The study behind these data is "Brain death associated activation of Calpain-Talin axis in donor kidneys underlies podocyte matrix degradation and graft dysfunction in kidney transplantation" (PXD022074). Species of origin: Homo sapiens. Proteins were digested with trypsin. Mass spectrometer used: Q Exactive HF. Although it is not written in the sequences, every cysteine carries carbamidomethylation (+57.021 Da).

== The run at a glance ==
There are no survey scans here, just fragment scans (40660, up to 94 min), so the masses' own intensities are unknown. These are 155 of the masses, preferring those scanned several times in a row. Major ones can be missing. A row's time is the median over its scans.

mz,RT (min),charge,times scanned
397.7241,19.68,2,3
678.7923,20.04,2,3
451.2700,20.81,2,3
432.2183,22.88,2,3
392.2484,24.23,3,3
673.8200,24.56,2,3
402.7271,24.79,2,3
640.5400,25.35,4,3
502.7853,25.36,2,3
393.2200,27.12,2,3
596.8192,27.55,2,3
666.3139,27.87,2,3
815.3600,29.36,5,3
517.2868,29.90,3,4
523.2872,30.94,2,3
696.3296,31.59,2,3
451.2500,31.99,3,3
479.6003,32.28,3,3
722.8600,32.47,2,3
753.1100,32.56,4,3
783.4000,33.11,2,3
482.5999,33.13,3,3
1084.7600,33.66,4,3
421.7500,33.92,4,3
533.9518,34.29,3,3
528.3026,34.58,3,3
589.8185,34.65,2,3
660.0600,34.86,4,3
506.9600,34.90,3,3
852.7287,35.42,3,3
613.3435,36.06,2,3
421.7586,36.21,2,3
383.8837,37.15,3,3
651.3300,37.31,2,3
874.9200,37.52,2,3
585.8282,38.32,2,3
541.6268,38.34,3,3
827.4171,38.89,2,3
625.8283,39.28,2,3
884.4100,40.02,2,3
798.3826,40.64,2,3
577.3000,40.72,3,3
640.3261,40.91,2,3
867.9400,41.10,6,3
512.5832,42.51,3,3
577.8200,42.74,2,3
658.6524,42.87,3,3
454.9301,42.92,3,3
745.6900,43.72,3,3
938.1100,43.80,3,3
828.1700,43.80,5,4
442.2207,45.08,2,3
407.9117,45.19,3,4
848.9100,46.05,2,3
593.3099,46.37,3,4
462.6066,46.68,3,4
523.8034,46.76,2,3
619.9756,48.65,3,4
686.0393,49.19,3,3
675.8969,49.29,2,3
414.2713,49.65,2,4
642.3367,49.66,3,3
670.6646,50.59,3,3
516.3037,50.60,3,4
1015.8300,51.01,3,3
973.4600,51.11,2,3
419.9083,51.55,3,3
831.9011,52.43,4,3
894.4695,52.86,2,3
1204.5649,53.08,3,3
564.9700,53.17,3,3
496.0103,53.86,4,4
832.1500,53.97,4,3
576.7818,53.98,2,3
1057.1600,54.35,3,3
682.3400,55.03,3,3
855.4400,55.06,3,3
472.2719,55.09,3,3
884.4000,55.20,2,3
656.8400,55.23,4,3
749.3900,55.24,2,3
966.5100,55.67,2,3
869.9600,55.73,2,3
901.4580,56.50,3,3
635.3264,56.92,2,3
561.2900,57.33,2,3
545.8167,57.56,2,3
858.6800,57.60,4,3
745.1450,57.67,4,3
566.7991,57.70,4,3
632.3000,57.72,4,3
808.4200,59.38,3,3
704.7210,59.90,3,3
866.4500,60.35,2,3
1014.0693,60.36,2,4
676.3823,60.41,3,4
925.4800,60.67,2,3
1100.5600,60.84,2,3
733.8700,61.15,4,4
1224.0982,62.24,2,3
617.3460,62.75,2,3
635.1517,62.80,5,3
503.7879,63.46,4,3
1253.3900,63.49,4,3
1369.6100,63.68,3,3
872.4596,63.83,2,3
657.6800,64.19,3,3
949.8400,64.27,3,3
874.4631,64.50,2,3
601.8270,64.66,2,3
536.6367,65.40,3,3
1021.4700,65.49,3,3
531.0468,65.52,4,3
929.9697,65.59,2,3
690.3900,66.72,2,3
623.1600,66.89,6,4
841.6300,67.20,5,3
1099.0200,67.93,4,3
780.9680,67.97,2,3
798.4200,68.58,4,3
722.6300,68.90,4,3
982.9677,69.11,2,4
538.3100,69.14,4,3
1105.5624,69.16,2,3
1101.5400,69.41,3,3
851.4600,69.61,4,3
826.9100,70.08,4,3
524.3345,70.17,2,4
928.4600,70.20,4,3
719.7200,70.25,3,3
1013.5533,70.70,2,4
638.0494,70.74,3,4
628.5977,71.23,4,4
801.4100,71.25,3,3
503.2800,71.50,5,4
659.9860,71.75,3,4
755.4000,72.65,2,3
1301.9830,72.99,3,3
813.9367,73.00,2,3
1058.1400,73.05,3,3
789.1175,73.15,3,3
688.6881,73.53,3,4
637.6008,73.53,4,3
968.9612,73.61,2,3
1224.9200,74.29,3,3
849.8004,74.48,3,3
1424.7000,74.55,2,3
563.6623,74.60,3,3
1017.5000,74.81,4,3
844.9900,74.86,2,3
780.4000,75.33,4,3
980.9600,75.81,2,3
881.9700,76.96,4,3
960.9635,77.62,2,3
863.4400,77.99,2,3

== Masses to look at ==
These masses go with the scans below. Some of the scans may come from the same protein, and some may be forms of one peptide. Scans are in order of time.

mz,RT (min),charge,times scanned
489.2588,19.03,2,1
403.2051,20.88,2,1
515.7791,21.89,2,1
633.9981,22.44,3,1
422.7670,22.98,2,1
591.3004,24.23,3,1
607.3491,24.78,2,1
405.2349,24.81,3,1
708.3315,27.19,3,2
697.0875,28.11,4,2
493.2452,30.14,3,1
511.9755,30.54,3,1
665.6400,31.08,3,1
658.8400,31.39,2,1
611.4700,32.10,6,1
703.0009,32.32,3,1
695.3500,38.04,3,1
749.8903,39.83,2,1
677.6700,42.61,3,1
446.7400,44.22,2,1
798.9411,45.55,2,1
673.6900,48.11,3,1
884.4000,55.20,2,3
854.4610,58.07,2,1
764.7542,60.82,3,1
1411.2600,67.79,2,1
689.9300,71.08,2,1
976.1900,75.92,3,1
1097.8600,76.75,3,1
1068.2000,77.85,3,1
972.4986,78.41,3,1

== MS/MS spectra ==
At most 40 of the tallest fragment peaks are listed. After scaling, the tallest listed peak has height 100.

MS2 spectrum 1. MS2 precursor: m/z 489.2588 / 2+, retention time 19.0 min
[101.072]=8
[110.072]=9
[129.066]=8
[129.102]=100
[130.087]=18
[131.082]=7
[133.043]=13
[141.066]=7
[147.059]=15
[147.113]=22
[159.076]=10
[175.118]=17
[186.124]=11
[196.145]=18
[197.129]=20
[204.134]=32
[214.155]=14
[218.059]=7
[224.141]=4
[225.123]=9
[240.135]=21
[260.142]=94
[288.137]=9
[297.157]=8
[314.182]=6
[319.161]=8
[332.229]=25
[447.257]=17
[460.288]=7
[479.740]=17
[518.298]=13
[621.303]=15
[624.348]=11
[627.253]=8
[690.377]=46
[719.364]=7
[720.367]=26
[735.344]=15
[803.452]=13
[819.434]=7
Interpreted peaks: y1-H2O = 129.102; y6 = 720.367; y1 = 147.113; b2-H2O = 240.135; y1-NH3 = 130.087; y4 = 460.288
Leading candidate: KEMEAKNK
Chance of being right: 85%
Other candidates: GTFNPEKGK, 10%
From: Tyrosine-protein kinase BAZ1B (BAZ1B, Q9UIG0)

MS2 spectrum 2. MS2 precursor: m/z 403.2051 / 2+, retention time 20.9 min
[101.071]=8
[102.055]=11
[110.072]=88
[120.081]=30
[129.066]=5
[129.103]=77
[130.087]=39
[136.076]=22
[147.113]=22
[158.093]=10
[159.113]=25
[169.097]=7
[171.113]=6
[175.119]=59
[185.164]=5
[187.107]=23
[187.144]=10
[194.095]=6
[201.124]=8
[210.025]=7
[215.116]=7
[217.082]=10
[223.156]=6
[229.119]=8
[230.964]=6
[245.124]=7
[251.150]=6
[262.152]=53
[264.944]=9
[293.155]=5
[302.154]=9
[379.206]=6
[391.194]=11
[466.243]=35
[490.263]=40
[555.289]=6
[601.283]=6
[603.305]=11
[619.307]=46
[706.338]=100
Interpreted peaks: y6 = 706.338; y1 = 175.119; y2 = 262.152; y5 = 619.307; y4 = 490.263; a2 = 159.113; b2 = 187.107; y3 = 391.194; immonium E = 102.055; y1-NH3 = 158.093; internal-SE = 217.082; internal-EV-CO = 201.124; internal-EV = 229.119; y2-NH3 = 245.124; b2-H2O = 169.097
Leading candidate: VSEVESR
Chance of being right: 99%
From: Exportin-4 (XPO4, Q9C0E2)

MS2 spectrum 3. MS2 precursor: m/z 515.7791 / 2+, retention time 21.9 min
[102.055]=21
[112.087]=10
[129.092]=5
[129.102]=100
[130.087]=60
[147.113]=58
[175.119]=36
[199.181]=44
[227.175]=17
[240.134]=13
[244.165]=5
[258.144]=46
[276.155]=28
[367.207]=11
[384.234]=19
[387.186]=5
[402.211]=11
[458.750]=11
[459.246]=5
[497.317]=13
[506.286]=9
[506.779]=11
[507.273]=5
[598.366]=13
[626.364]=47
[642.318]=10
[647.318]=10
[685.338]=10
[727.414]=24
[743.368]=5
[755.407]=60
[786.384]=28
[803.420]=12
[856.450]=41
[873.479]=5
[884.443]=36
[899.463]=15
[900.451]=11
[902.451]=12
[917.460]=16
Interpreted peaks: y1-H2O = 129.102; b6 = 755.407; y1-NH3 = 130.087; y1 = 147.113; b5 = 626.364; y2-H2O = 258.144; a7 = 856.450; b7 = 884.443; y6-NH3 = 786.384; y2 = 276.155; immonium E = 102.055; b3 = 384.234; y7 = 917.460; y7-H2O = 899.463; a5 = 598.366; b4 = 497.317; y6 = 803.420; b3-NH3 = 367.207; precursor-H2O^2 = 506.779; y7-NH3 = 900.451; y6^2 = 402.211; immonium R-NH3 = 112.087; y5 = 647.318; precursor-NH3^2 = 507.273; y3-H2O = 387.186; y7^2 = 459.246
Leading candidate: INRIEEEK
Chance of being right: 99%
From: Solute carrier family 12 member 1 (SLC12A1, Q13621)

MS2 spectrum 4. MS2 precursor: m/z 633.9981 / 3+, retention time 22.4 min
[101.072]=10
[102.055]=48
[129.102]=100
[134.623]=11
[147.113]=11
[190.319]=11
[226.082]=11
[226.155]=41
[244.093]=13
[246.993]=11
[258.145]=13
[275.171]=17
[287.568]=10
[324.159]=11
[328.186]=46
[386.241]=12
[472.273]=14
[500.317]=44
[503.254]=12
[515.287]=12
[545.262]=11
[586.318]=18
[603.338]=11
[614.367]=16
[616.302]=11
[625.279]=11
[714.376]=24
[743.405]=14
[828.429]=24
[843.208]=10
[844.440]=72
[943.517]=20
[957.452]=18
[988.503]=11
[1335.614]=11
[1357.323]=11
Interpreted peaks: y1-H2O = 129.102; y7 = 844.440; immonium E = 102.055; y4 = 500.317; internal-PK = 226.155; b7 = 714.376; b8 = 828.429; y8 = 943.517; b6 = 586.318; b9 = 957.452; y2 = 275.171; y5 = 614.367; y8^2 = 472.273; y6 = 743.405; internal-NE = 244.093; b5^2 = 258.145; b5 = 515.287; b4 = 386.241; internal-NE-H2O = 226.082; y1 = 147.113; immonium Q = 101.072
Leading candidate: KSAVEAQNEVTENPKQK
Chance of being right: 99%
From: Leucine-rich repeat flightless-interacting protein 1 (LRRFIP1, Q32MZ4)

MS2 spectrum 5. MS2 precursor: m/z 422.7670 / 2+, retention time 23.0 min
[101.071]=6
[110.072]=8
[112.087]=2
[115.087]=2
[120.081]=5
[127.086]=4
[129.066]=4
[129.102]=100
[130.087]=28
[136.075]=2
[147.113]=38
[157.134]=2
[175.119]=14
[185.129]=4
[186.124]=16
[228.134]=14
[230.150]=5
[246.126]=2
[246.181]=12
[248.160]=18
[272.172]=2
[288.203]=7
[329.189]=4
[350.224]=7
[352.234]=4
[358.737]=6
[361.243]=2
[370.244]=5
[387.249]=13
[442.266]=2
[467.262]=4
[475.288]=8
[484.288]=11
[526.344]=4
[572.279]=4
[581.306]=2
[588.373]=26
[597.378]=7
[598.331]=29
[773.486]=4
Interpreted peaks: y1-H2O = 129.102; y1 = 147.113; y1-NH3 = 130.087; y5 = 588.373; y2 = 248.160; internal-GK = 186.124; internal-LN = 228.134; y7^2 = 387.249; b5 = 484.288; y4 = 475.288; b6 = 597.378; y6-NH3^2 = 350.224; y6^2 = 358.737; a2 = 101.071; y2-H2O = 230.150; b4 = 370.244; b2 = 129.066; y7 = 773.486; b4-H2O = 352.234; b5-NH3 = 467.262; y3 = 361.243; internal-LNIT = 442.266
Leading candidate: AGKLNITK
Chance of being right: 99%
From: Solute carrier family 12 member 1 (SLC12A1, Q13621)

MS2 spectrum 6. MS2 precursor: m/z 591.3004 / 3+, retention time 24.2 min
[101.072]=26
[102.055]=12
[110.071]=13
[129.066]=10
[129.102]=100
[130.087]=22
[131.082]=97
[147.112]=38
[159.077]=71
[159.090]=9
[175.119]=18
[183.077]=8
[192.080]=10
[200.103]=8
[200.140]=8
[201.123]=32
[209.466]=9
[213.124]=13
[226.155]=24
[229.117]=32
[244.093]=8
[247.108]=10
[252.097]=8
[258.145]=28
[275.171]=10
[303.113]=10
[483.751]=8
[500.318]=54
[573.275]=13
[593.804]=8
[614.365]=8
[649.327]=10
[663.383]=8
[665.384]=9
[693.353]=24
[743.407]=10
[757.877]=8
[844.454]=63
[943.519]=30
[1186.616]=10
Relative to scan 4, the neutral mass is about 128.09 Da lighter. The peaks in common include that scan's y1, y2, y4, y5, y6, y7 and y8. Moved by the same mass: that scan's b4 to 258.145 (b3 here).
Interpreted peaks: y1-H2O = 129.102; a2 = 131.082; b2 = 159.077; y7 = 844.454; y4 = 500.318; y1 = 147.112; internal-VT = 201.123; internal-VE = 229.117; y8 = 943.519; b3 = 258.145; immonium Q = 101.072; y12^2 = 693.353; internal-PK = 226.155; y1-NH3 = 130.087; immonium E = 102.055; y2 = 275.171; y11-NH3^2 = 649.327; y6 = 743.407; y10 = 1186.616; internal-NE = 244.093; y10^2 = 593.804; internal-AQ = 200.103; y13^2 = 757.877; y5 = 614.365
Leading candidate: SAVEAQNEVTENPKQK
Chance of being right: 99%
From: Leucine-rich repeat flightless-interacting protein 1 (LRRFIP1, Q32MZ4)

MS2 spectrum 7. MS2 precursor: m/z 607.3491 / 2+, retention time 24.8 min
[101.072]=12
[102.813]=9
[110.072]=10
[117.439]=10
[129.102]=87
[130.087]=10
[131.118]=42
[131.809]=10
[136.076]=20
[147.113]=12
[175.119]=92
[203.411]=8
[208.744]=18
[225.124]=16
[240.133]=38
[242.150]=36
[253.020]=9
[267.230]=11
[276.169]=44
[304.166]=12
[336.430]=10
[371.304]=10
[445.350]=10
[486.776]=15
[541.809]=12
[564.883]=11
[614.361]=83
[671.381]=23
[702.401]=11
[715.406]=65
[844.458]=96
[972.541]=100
Interpreted peaks: y8 = 972.541; y7 = 844.458; y1 = 175.119; y5 = 614.361; y6 = 715.406; b2 = 242.150; b2-NH3 = 225.124; y8^2 = 486.776; immonium Q = 101.072
Leading candidate: IQKETPTLQR
Chance of being right: 99%
From: Patatin-like phospholipase domain-containing protein 6 (PNPLA6, Q8IY17)

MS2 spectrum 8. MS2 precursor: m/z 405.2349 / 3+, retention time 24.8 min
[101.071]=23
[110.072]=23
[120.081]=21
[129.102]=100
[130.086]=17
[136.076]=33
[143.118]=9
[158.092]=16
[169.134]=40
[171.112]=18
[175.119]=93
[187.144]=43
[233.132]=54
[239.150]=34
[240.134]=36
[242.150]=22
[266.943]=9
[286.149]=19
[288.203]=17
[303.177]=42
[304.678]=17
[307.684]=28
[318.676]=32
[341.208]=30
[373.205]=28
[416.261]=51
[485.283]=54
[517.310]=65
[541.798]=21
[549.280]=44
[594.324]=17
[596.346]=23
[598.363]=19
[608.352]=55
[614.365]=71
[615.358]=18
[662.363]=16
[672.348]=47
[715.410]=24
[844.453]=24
Same neutral mass as scan 7, at another charge and at about the same time. Recurring here: scan 7's b2, y1, y5, y6 and y7.
Interpreted peaks: y1 = 175.119; y5 = 614.365; y4 = 517.310; y3 = 416.261; y2 = 303.177; y5^2 = 307.684; y7 = 844.453; y6 = 715.410; y5-H2O = 596.346; immonium Q = 101.071; b2 = 242.150; y9-H2O^2 = 541.798; y2-NH3 = 286.149; y1-NH3 = 158.092
Leading candidate: IQKETPTLQR
Chance of being right: 99%
From: Patatin-like phospholipase domain-containing protein 6 (PNPLA6, Q8IY17)

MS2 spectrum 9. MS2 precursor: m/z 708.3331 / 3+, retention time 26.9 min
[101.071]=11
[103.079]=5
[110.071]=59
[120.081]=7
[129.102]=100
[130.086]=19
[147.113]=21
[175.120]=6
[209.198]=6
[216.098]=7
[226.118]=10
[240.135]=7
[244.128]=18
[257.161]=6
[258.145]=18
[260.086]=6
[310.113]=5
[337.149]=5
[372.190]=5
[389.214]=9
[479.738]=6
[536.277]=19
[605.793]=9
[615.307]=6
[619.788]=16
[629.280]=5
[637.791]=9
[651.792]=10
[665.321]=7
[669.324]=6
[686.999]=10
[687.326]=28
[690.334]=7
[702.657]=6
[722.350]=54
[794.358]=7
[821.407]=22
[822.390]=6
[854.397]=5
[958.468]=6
Interpreted peaks: y1-H2O = 129.102; immonium H = 110.071; y6 = 722.350; y7 = 821.407; y1 = 147.113; y1-NH3 = 130.086; y4 = 536.277; y2-NH3 = 258.145; b2 = 244.128; immonium Q = 101.071; precursor-CH4SO^3 = 686.999; b12^2 = 651.792; b2-H2O = 226.118; y3 = 389.214; immonium F = 120.081; b15^2 = 794.358; internal-NT = 216.098; y5 = 665.321; y2-H2O = 257.161; internal-DGS = 260.086; y8 = 958.468; precursor-NH3^3 = 702.657; b6 = 615.307; y8^2 = 479.738; y3-NH3 = 372.190
Leading candidate: KDGSINTSQSM(ox)HVGEFNQK
Chance of being right: 99%
From: Solute carrier family 12 member 1 (SLC12A1, Q13621)

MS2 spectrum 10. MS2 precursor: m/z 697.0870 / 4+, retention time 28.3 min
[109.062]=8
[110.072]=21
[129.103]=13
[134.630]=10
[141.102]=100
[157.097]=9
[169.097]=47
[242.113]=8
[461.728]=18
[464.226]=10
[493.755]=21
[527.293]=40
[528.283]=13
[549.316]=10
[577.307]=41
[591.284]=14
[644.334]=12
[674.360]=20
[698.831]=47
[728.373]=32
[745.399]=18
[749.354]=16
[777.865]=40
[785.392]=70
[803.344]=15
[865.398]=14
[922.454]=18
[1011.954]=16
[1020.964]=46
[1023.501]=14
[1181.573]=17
Interpreted peaks: a2 = 141.102; y9 = 785.392; y16^2 = 698.831; b2 = 169.097; y24^2 = 1020.964; internal-PQTHL = 577.307; y5 = 527.293; y18^2 = 777.865; y8 = 728.373; immonium H = 110.072; b10^2 = 493.755; internal-PPQTHL = 674.360; b7 = 745.399; y10 = 922.454; y10^2 = 461.728; y13 = 1181.573; y24-H2O^2 = 1011.954; y17^2 = 749.354; y11 = 1023.501; y13^2 = 591.284; internal-PQTH = 464.226; internal-PSG = 242.113
Leading candidate: APPQTHLPSGASSGTGSASATHGGGSPPGTR
Chance of being right: 90%
From: Large proline-rich protein BAG6 (BAG6, P46379)

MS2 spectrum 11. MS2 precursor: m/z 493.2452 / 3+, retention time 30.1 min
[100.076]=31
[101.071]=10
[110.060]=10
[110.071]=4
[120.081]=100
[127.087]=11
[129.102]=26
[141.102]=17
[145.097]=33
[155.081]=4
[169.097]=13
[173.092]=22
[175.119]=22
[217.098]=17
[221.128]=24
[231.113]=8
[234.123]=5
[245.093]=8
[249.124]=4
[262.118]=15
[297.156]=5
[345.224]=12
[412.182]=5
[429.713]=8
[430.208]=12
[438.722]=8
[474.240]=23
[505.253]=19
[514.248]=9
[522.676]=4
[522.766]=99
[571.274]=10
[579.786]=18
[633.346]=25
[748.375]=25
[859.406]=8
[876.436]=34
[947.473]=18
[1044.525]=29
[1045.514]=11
Interpreted peaks: immonium F = 120.081; y9^2 = 522.766; y7 = 876.436; a2 = 145.097; y9 = 1044.525; y5 = 633.346; y6 = 748.375; internal-TF-CO = 221.128; y8^2 = 474.240; y1 = 175.119; b2 = 173.092; y4 = 505.253; y8 = 947.473; y10^2 = 579.786; internal-PA-CO = 141.102; internal-FN = 262.118; internal-PA = 169.097; y3 = 345.224; y7-NH3^2 = 430.208; immonium Q = 101.071; y10-NH3^2 = 571.274; y9-NH3^2 = 514.248; y7^2 = 438.722; y7-NH3 = 859.406; internal-TF-H2O = 231.113; y7-H2O^2 = 429.713; internal-PAQ = 297.156; internal-PAQD = 412.182; internal-FN-CO = 234.123; internal-TF = 249.124; b2-H2O = 155.081
Leading candidate: ATFNPAQDKCGIR
Chance of being right: 99%
From: Podocalyxin (PODXL, O00592)

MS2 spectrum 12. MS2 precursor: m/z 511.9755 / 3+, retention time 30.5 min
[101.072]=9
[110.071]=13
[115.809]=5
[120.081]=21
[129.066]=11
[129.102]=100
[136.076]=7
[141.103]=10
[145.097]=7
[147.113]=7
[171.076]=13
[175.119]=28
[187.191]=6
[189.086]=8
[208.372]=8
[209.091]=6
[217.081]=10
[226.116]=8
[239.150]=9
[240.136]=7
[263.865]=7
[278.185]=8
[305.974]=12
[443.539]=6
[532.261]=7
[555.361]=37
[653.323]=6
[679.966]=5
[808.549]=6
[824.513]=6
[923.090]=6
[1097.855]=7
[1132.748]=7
Interpreted peaks: y5 = 555.361; y1 = 175.119; b2-H2O^2 = 120.081; b2-H2O = 239.150; a1 = 101.072; y5^2 = 278.185; b2-NH3 = 240.136; y8 = 824.513
Leading candidate: QKPKVEPATPLAVR
Chance of being right: 60%
From: Rab3 GTPase-activating protein non-catalytic subunit (RAB3GAP2, Q9H2M9), if the peptide is right

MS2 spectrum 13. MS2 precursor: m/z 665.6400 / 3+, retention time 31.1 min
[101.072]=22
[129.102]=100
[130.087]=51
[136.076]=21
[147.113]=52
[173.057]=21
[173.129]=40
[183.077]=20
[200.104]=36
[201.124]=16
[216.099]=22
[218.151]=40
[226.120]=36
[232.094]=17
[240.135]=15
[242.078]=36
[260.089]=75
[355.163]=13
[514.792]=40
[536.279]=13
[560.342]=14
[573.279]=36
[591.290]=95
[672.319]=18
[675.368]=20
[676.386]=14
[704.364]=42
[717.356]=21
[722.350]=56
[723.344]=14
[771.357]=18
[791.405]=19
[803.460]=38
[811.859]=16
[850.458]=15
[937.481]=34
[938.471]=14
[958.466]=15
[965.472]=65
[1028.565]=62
Compared with scan 9, the neutral mass is about 128.08 Da lighter. Recurring here: scan 9's y1, y4, y6 and y8.
Interpreted peaks: y1-H2O = 129.102; b3 = 260.089; y6 = 722.350; y1 = 147.113; y1-NH3 = 130.087; b3-H2O = 242.078; immonium Q = 101.072; b2 = 173.057; a3 = 232.094; y14^2 = 811.859; y8 = 958.466; b4-H2O = 355.163; y4 = 536.279
Leading candidate: DGSINTSQSM(ox)HVGEFNQK
Chance of being right: 90%
From: Solute carrier family 12 member 1 (SLC12A1, Q13621)

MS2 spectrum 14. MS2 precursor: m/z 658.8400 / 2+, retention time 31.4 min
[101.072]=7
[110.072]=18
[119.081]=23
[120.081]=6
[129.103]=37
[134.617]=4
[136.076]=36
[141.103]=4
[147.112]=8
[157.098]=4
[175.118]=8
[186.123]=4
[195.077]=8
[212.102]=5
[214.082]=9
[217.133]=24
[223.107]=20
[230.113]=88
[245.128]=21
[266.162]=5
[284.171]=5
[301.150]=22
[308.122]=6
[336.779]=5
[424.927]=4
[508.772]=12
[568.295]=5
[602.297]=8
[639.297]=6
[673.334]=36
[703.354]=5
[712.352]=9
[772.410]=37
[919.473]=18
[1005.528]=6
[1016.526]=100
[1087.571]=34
Interpreted peaks: y9 = 1016.526; b2 = 230.113; y7 = 772.410; y6 = 673.334; y10 = 1087.571; internal-PF-CO = 217.133; b3 = 301.150; internal-PF = 245.128; y8 = 919.473; y9^2 = 508.772; y1 = 175.118; y5 = 602.297; immonium Q = 101.072; immonium F = 120.081; b2-H2O = 212.102
Leading candidate: TQAPFVAQNNAR
Chance of being right: 99%
From: ATP-binding cassette sub-family C member 6 (ABCC6, O95255)

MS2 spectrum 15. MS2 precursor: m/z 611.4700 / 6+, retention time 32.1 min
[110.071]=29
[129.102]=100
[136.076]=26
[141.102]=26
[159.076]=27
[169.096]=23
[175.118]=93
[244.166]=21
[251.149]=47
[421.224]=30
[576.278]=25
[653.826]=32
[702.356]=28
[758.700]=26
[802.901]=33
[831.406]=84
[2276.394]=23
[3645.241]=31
Interpreted peaks: y1 = 175.118; y18^2 = 831.406; internal-HL = 251.149; y13^2 = 653.826; immonium H = 110.071; y14^2 = 702.356; internal-AS = 159.076; a2 = 141.102; b2 = 169.096
Leading candidate: APPQTHLPSGASSGTGSASATHGGGSPPGTRGPGASVHDR via the M+2 peak
Chance of being right: 60%
From: Large proline-rich protein BAG6 (BAG6, P46379), if the peptide is right

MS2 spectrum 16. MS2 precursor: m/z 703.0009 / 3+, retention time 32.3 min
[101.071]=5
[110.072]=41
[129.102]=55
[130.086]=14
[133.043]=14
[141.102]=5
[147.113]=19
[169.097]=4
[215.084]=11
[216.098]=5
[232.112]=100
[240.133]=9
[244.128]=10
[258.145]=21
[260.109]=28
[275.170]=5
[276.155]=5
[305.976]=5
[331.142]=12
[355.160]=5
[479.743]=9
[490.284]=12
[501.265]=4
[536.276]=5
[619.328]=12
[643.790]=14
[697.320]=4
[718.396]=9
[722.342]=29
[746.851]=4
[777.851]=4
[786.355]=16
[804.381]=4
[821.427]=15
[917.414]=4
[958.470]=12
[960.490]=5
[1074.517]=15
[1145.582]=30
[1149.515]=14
Against scan 9, the neutral mass is about 16.00 Da lighter. Recurring here: scan 9's b2, y1, y4, y6, y8 and y8^2. Moved by the same mass, divided by the ion's charge: that scan's b12^2 to 643.790, b15^2 to 786.355.
Interpreted peaks: y1-H2O = 129.102; immonium H = 110.072; y6 = 722.342; y2-NH3 = 258.145; y1 = 147.113; b15^2 = 786.355; y1-NH3 = 130.086; b11 = 1149.515; b12^2 = 643.790; y8 = 958.470; b2 = 244.128; y8^2 = 479.743; internal-NT = 216.098; immonium Q = 101.071; y4 = 536.276; y2 = 275.170; b15-NH3^2 = 777.851; y13^2 = 746.851; y7-NH3 = 804.381; precursor-NH3^3 = 697.320; b5 = 501.265
Leading candidate: KDGSINTSQSMHVGEFNQK
Chance of being right: 99%
From: Solute carrier family 12 member 1 (SLC12A1, Q13621)

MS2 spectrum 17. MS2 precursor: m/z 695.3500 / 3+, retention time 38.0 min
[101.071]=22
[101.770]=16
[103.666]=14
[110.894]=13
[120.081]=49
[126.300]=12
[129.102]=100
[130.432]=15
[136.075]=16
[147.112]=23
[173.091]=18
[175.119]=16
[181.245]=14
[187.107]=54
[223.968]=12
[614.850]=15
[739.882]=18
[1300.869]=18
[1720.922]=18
Interpreted peaks: no ion series assigned
Leading candidate: no reliable match

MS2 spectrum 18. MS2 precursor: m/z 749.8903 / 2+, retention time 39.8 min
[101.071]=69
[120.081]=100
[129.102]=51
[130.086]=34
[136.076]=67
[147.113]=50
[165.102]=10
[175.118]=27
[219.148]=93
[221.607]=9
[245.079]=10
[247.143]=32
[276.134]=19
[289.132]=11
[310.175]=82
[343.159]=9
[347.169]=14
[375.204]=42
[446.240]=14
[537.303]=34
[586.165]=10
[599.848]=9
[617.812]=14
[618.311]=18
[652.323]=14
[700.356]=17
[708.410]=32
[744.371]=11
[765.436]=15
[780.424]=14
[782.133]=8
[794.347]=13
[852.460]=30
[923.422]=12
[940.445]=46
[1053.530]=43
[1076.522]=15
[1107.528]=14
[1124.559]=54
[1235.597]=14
Interpreted peaks: immonium F = 120.081; a2 = 219.148; y2 = 310.175; immonium Q = 101.071; immonium Y = 136.076; y1-H2O = 129.102; y1 = 147.113; y7 = 940.445; y8 = 1053.530; b3 = 375.204; y1-NH3 = 130.086; y4 = 537.303; b2 = 247.143; internal-FQ = 276.134; y10-NH3^2 = 618.311; y11^2 = 700.356; b9 = 1076.522; y5 = 652.323; y10-H2O^2 = 617.812; internal-FQA = 347.169; b4 = 446.240; y6 = 780.424; y10-NH3 = 1235.597; y7-NH3 = 923.422; internal-CK = 289.132; internal-DNI = 343.159
Leading candidate: VFQALCKDNIYK
Chance of being right: 99%
From: Solute carrier family 12 member 1 (SLC12A1, Q13621)

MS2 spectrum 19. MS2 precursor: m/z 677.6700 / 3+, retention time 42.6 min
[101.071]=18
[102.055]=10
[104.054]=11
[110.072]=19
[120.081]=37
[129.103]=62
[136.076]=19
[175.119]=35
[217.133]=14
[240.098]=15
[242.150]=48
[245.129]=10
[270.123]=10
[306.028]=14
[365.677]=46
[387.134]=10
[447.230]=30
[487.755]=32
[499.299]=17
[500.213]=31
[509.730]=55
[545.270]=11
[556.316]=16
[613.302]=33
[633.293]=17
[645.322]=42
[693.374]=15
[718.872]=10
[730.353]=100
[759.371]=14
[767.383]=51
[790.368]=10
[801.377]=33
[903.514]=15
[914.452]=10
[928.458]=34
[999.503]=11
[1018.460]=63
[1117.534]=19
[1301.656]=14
Interpreted peaks: y8 = 730.353; b9 = 1018.460; b9^2 = 509.730; y8^2 = 365.677; immonium F = 120.081; y1 = 175.119; y9 = 801.377; y5 = 447.230; b10 = 1117.534; immonium Q = 101.071; y7 = 633.293; b12 = 1301.656; y10 = 914.452; immonium E = 102.055
Leading candidate: VAERDGFQDVLAPGEGSAGR
Chance of being right: 90%
From: Patatin-like phospholipase domain-containing protein 6 (PNPLA6, Q8IY17)

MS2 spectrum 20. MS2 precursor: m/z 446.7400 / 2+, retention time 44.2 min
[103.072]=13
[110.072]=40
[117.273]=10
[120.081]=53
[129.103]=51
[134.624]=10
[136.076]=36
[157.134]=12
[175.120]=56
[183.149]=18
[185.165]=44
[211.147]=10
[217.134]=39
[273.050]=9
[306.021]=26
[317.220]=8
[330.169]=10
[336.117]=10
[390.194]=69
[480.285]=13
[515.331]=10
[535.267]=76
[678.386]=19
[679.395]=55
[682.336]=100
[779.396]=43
Interpreted peaks: y5 = 682.336; y4 = 535.267; y6^2 = 390.194; y1 = 175.120; immonium F = 120.081; y6 = 779.396; a2 = 183.149; b2 = 211.147
Leading candidate: LPFSCLR
Chance of being right: 95%
From: Rab3 GTPase-activating protein non-catalytic subunit (RAB3GAP2, Q9H2M9)

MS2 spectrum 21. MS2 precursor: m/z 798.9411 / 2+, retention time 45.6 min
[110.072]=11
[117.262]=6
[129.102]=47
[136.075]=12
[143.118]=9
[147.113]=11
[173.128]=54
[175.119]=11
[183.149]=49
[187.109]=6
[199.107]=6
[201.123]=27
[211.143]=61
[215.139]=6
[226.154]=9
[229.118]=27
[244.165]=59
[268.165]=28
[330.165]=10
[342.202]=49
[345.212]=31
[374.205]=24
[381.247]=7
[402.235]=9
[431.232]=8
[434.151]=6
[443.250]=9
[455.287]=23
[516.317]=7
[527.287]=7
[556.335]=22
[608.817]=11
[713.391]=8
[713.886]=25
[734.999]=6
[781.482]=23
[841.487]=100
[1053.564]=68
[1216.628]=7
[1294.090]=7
Interpreted peaks: y8 = 841.487; y10 = 1053.564; y1-H2O = 129.102; b3 = 268.165; y13^2 = 713.886; internal-PLY = 374.205; immonium Y = 136.075; y1 = 147.113; y11^2 = 608.817; y4 = 402.235; a2 = 143.118; y11 = 1216.628; b4 = 381.247; y10^2 = 527.287
Leading candidate: GLPLYPDPSRVPGTK
Chance of being right: 98%
From: Uncharacterized protein FLJ45252 (Q6ZSR9)

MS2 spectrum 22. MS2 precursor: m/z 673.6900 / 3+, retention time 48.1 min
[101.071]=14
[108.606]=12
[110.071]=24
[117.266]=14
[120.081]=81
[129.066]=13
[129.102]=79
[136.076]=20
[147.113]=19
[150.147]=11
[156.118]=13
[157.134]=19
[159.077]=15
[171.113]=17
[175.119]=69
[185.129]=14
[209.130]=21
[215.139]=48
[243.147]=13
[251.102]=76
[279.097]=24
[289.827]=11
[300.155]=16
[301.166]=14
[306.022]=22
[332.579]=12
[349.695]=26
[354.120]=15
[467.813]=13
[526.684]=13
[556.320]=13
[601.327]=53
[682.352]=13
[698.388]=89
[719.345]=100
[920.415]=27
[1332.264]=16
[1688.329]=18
Interpreted peaks: y6 = 698.388; immonium F = 120.081; y1 = 175.119; y5 = 601.327; y6^2 = 349.695; a2 = 157.134; b3 = 300.155; y5^2 = 301.166; b2 = 185.129
Leading candidate: LADAFNKLTASSTPPTLDR via the M+1 peak
Chance of being right: 80%
Other candidates: LADAFN(deam)KLTASSTPPTLDR, 10%
From: Exportin-4 (XPO4, Q9C0E2)

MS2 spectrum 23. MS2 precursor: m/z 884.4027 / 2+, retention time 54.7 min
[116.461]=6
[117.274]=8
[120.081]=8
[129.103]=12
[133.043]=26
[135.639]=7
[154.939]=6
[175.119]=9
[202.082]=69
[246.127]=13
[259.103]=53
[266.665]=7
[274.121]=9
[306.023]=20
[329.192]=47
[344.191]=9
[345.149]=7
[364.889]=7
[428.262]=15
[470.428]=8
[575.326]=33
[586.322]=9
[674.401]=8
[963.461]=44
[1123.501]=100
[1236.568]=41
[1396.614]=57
Interpreted peaks: y9 = 1123.501; b2 = 202.082; y11 = 1396.614; b3 = 259.103; y3 = 329.192; y8 = 963.461; y10 = 1236.568; y5 = 575.326; immonium C(cam) = 133.043; y4 = 428.262; internal-LC-CO = 246.127; y1 = 175.119; internal-LC = 274.121; immonium F = 120.081; y6 = 674.401
Leading candidate: NSGLCICCEVFVGPR
Chance of being right: 99%
From: Solute carrier family 12 member 1 (SLC12A1, Q13621)

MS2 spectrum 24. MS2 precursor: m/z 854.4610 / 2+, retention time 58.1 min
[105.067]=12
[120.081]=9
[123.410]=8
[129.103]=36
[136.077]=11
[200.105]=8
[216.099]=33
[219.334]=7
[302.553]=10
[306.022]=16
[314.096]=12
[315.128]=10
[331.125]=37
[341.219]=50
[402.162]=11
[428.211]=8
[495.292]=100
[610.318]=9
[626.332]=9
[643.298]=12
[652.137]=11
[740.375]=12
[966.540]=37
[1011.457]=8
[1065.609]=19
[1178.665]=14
Interpreted peaks: y5 = 495.292; y3 = 341.219; y9 = 966.540; b3 = 331.125; y1-H2O = 129.103; b2 = 216.099; y10 = 1065.609; y7 = 740.375; b3-NH3 = 314.096; b6 = 643.298; b4 = 402.162; internal-QDA = 315.128; y6 = 626.332; internal-DAQL = 428.211
Leading candidate: SQDAQLVLLNMPGPPK
Chance of being right: 99%
From: Solute carrier family 12 member 7 (SLC12A7, Q9Y666)

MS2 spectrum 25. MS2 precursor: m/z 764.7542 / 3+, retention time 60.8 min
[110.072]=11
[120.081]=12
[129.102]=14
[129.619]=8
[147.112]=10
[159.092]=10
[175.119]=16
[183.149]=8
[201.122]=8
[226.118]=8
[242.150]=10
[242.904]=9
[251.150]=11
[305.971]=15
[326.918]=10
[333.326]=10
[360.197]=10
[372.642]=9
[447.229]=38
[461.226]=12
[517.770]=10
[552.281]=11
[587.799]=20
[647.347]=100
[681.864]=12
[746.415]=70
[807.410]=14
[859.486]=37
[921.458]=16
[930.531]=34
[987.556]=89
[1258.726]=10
Interpreted peaks: y6 = 647.347; y10 = 987.556; y7 = 746.415; y4 = 447.229; y8 = 859.486; y9 = 930.531; b13-H2O^2 = 587.799; y1 = 175.119; b10 = 921.458; b9 = 807.410; b15^2 = 681.864; b10^2 = 461.226; immonium H = 110.072; b2 = 251.150; b12-H2O^2 = 552.281; y13 = 1258.726; b11^2 = 517.770; y3 = 360.197; internal-ALG = 242.150; internal-LS = 201.122
Leading candidate: LHGSVGGAQNLSALGALVSLSNAR
Chance of being right: 99%
From: Proline-, glutamic acid- and leucine-rich protein 1 (PELP1, Q8IZL8)

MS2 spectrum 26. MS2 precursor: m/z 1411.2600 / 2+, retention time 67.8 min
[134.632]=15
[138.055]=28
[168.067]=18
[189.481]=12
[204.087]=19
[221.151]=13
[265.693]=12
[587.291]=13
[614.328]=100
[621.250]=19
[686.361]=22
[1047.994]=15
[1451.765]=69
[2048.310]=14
Interpreted peaks: y5 = 614.328; y13 = 1451.765; b7 = 686.361; b6 = 587.291
Leading candidate: AAMEALVVEVTKQPAIISQLDPVNER
Chance of being right: 60%
From: ATP-dependent RNA helicase A (DHX9, Q08211), if the peptide is right

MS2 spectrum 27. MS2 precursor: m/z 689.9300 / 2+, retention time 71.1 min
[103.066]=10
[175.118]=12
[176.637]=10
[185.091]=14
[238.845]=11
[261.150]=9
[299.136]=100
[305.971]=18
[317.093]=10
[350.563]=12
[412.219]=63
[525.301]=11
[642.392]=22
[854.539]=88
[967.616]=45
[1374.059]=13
Interpreted peaks: b3 = 299.136; y8 = 854.539; b4 = 412.219; y9 = 967.616; y6 = 642.392; b2 = 185.091; y1 = 175.118; b5 = 525.301
Leading candidate: (ac)-AANLIVLSLPVAR
Chance of being right: 85%
From: Solute carrier family 12 member 1 (SLC12A1, Q13621)

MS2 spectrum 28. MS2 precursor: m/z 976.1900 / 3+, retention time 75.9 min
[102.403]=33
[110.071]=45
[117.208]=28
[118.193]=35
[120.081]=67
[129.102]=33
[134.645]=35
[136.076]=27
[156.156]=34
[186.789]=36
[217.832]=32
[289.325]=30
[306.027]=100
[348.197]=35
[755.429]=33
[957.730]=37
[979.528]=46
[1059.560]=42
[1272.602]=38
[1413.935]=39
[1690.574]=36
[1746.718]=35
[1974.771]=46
Interpreted peaks: immonium F = 120.081; y8 = 979.528; immonium H = 110.071; b9 = 1059.560; b3 = 348.197; y6 = 755.429; immonium Y = 136.076
Leading candidate: VTFLALHNYLGLTNELFSHEIQPLR via the M+1 peak
Chance of being right: 40%
Other candidates: VTFLALHNYLGLTN(deam)ELFSHEIQPLR, 20%
From: Patatin-like phospholipase domain-containing protein 6 (PNPLA6, Q8IY17), if the peptide is right

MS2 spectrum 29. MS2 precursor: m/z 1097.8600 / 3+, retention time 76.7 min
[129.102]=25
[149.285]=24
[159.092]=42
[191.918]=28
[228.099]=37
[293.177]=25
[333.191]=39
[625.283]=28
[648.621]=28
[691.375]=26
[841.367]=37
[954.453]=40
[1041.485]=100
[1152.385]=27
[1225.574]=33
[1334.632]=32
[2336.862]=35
Interpreted peaks: y8 = 1041.485; immonium W = 159.092; y7 = 954.453; y2 = 333.191; y6 = 841.367; b6 = 691.375; y1-H2O = 129.102
Leading candidate: KFSQTVLGADSEALTDSWEALSLDTEYWK via the M+1 peak
Chance of being right: 60%
From: Rab3 GTPase-activating protein non-catalytic subunit (RAB3GAP2, Q9H2M9), if the peptide is right

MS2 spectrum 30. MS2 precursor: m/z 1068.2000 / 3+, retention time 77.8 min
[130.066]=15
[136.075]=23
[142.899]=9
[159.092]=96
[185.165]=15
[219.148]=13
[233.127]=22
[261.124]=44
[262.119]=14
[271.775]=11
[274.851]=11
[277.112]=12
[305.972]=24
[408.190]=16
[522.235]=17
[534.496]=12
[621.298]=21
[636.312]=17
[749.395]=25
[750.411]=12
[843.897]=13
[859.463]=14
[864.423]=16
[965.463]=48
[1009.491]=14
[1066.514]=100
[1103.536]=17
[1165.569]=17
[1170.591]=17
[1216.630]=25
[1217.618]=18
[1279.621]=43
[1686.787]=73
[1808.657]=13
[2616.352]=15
Interpreted peaks: y10 = 1066.514; immonium W = 159.092; y15 = 1686.787; y9 = 965.463; internal-PY = 261.124; y12 = 1279.621; y7 = 749.395; b10 = 1216.630; immonium Y = 136.075; internal-PY-CO = 233.127; internal-PYFNV = 621.298; y11 = 1165.569; y6 = 636.312; internal-PYFN = 522.235; b9 = 1103.536; y8 = 864.423; internal-PYF = 408.190; internal-FN = 262.119; b7 = 859.463; y15^2 = 843.897; a2 = 219.148
Leading candidate: VFQDKQIEDLWLPYFNVTTDITASAMR via the M+1 peak
Chance of being right: 90%
From: Patatin-like phospholipase domain-containing protein 6 (PNPLA6, Q8IY17)

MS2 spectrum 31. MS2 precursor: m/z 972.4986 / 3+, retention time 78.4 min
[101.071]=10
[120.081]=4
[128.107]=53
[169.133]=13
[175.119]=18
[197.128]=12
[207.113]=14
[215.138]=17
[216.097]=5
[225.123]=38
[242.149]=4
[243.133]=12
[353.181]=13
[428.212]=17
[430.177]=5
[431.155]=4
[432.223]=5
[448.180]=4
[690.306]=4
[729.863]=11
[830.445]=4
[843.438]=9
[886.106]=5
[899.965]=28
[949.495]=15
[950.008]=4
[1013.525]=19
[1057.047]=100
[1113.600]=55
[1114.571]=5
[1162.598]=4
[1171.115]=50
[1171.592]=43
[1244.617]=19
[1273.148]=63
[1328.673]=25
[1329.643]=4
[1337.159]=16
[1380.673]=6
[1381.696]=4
Interpreted peaks: y17^2 = 1057.047; y21^2 = 1273.148; y18^2 = 1113.600; a1 = 128.107; y19^2 = 1171.115; b2-H2O = 225.123; y14^2 = 899.965; y22-NH3^2 = 1328.673; y20^2 = 1244.617; y16^2 = 1013.525; y1 = 175.119; b4 = 428.212; a2 = 215.138; y22^2 = 1337.159; y15^2 = 949.495; b3-H2O = 353.181; b2 = 243.133; y11^2 = 729.863; immonium Q = 101.071; y13^2 = 843.438; y23^2 = 1380.673; y3 = 432.223; internal-SQ = 216.097; b6 = 690.306; y19-NH3^2 = 1162.598; y6 = 830.445; internal-QGFD = 448.180; internal-LQ = 242.149; immonium F = 120.081
Leading candidate: (ac)-ISQGFDISQVLQVQEELERLEQER
Chance of being right: 90%
From: Solute carrier family 12 member 1 (SLC12A1, Q13621)

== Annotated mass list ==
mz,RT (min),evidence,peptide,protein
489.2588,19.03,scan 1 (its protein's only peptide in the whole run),KEMEAKNK,BAZ1B (rests on one peptide)
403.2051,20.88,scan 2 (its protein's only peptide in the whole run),VSEVESR,XPO4 (rests on one peptide)
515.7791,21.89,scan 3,INRIEEEK,SLC12A1
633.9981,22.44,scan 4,KSAVEAQNEVTENPKQK,LRRFIP1
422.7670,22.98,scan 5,AGKLNITK,SLC12A1
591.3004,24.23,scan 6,SAVEAQNEVTENPKQK,LRRFIP1
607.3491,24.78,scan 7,IQKETPTLQR,PNPLA6
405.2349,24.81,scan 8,IQKETPTLQR,PNPLA6
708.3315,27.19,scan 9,KDGSINTSQSM(ox)HVGEFNQK,SLC12A1
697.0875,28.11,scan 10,APPQTHLPSGASSGTGSASATHGGGSPPGTR,BAG6
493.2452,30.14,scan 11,ATFNPAQDKCGIR,PODXL
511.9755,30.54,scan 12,QKPKVEPATPLAVR (uncertain),"RAB3GAP2, if the peptide is right"
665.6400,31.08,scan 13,DGSINTSQSM(ox)HVGEFNQK,SLC12A1
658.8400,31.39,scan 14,TQAPFVAQNNAR,ABCC6
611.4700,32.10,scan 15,APPQTHLPSGASSGTGSASATHGGGSPPGTRGPGASVHDR via the M+2 peak (uncertain),"BAG6, if the peptide is right"
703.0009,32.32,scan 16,KDGSINTSQSMHVGEFNQK,SLC12A1
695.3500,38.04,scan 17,unknown,-
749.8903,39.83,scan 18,VFQALCKDNIYK,SLC12A1
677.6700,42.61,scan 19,VAERDGFQDVLAPGEGSAGR,PNPLA6
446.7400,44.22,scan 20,LPFSCLR,RAB3GAP2
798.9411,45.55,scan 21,GLPLYPDPSRVPGTK,Uncharacterized protein FLJ45252 (Q6ZSR9)
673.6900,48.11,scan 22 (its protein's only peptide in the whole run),LADAFNKLTASSTPPTLDR via the M+1 peak (uncertain),XPO4 (rests on one peptide)
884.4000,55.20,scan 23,NSGLCICCEVFVGPR,SLC12A1
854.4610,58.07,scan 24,SQDAQLVLLNMPGPPK,SLC12A7
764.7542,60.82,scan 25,LHGSVGGAQNLSALGALVSLSNAR,PELP1
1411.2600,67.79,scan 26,AAMEALVVEVTKQPAIISQLDPVNER (uncertain),"DHX9, if the peptide is right"
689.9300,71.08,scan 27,(ac)-AANLIVLSLPVAR,SLC12A1
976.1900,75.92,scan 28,VTFLALHNYLGLTNELFSHEIQPLR via the M+1 peak (only a guess),"PNPLA6, if the peptide is right"
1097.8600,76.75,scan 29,KFSQTVLGADSEALTDSWEALSLDTEYWK via the M+1 peak (uncertain),"RAB3GAP2, if the peptide is right"
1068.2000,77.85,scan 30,VFQDKQIEDLWLPYFNVTTDITASAMR via the M+1 peak,PNPLA6
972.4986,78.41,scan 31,(ac)-ISQGFDISQVLQVQEELERLEQER,SLC12A1

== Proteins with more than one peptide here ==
- Scans 2 and 22: 2 peptides of Exportin-4 (XPO4, Q9C0E2). These scans cover residues 614-620 and 1109-1127 of its 1151 residues.
- Scans 3, 5, 9, 13, 16, 18, 23, 27 and 31: 8 peptides of Solute carrier family 12 member 1 (SLC12A1, Q13621). These scans cover residues 518-529, 707-721, 815-838, 864-871, 876-894, 949-956 and 1049-1061 of its 1099 residues.
- Scans 4 and 6: 2 peptides of Leucine-rich repeat flightless-interacting protein 1 (LRRFIP1, Q32MZ4). These scans cover residues 617-633 of its 808 residues.
- Scans 7, 8, 19 and 30: 3 peptides of Patatin-like phospholipase domain-containing protein 6 (PNPLA6, Q8IY17). These scans cover residues 26-45, 151-160 and 1073-1099 of its 1375 residues. Scan 28 may belong here too.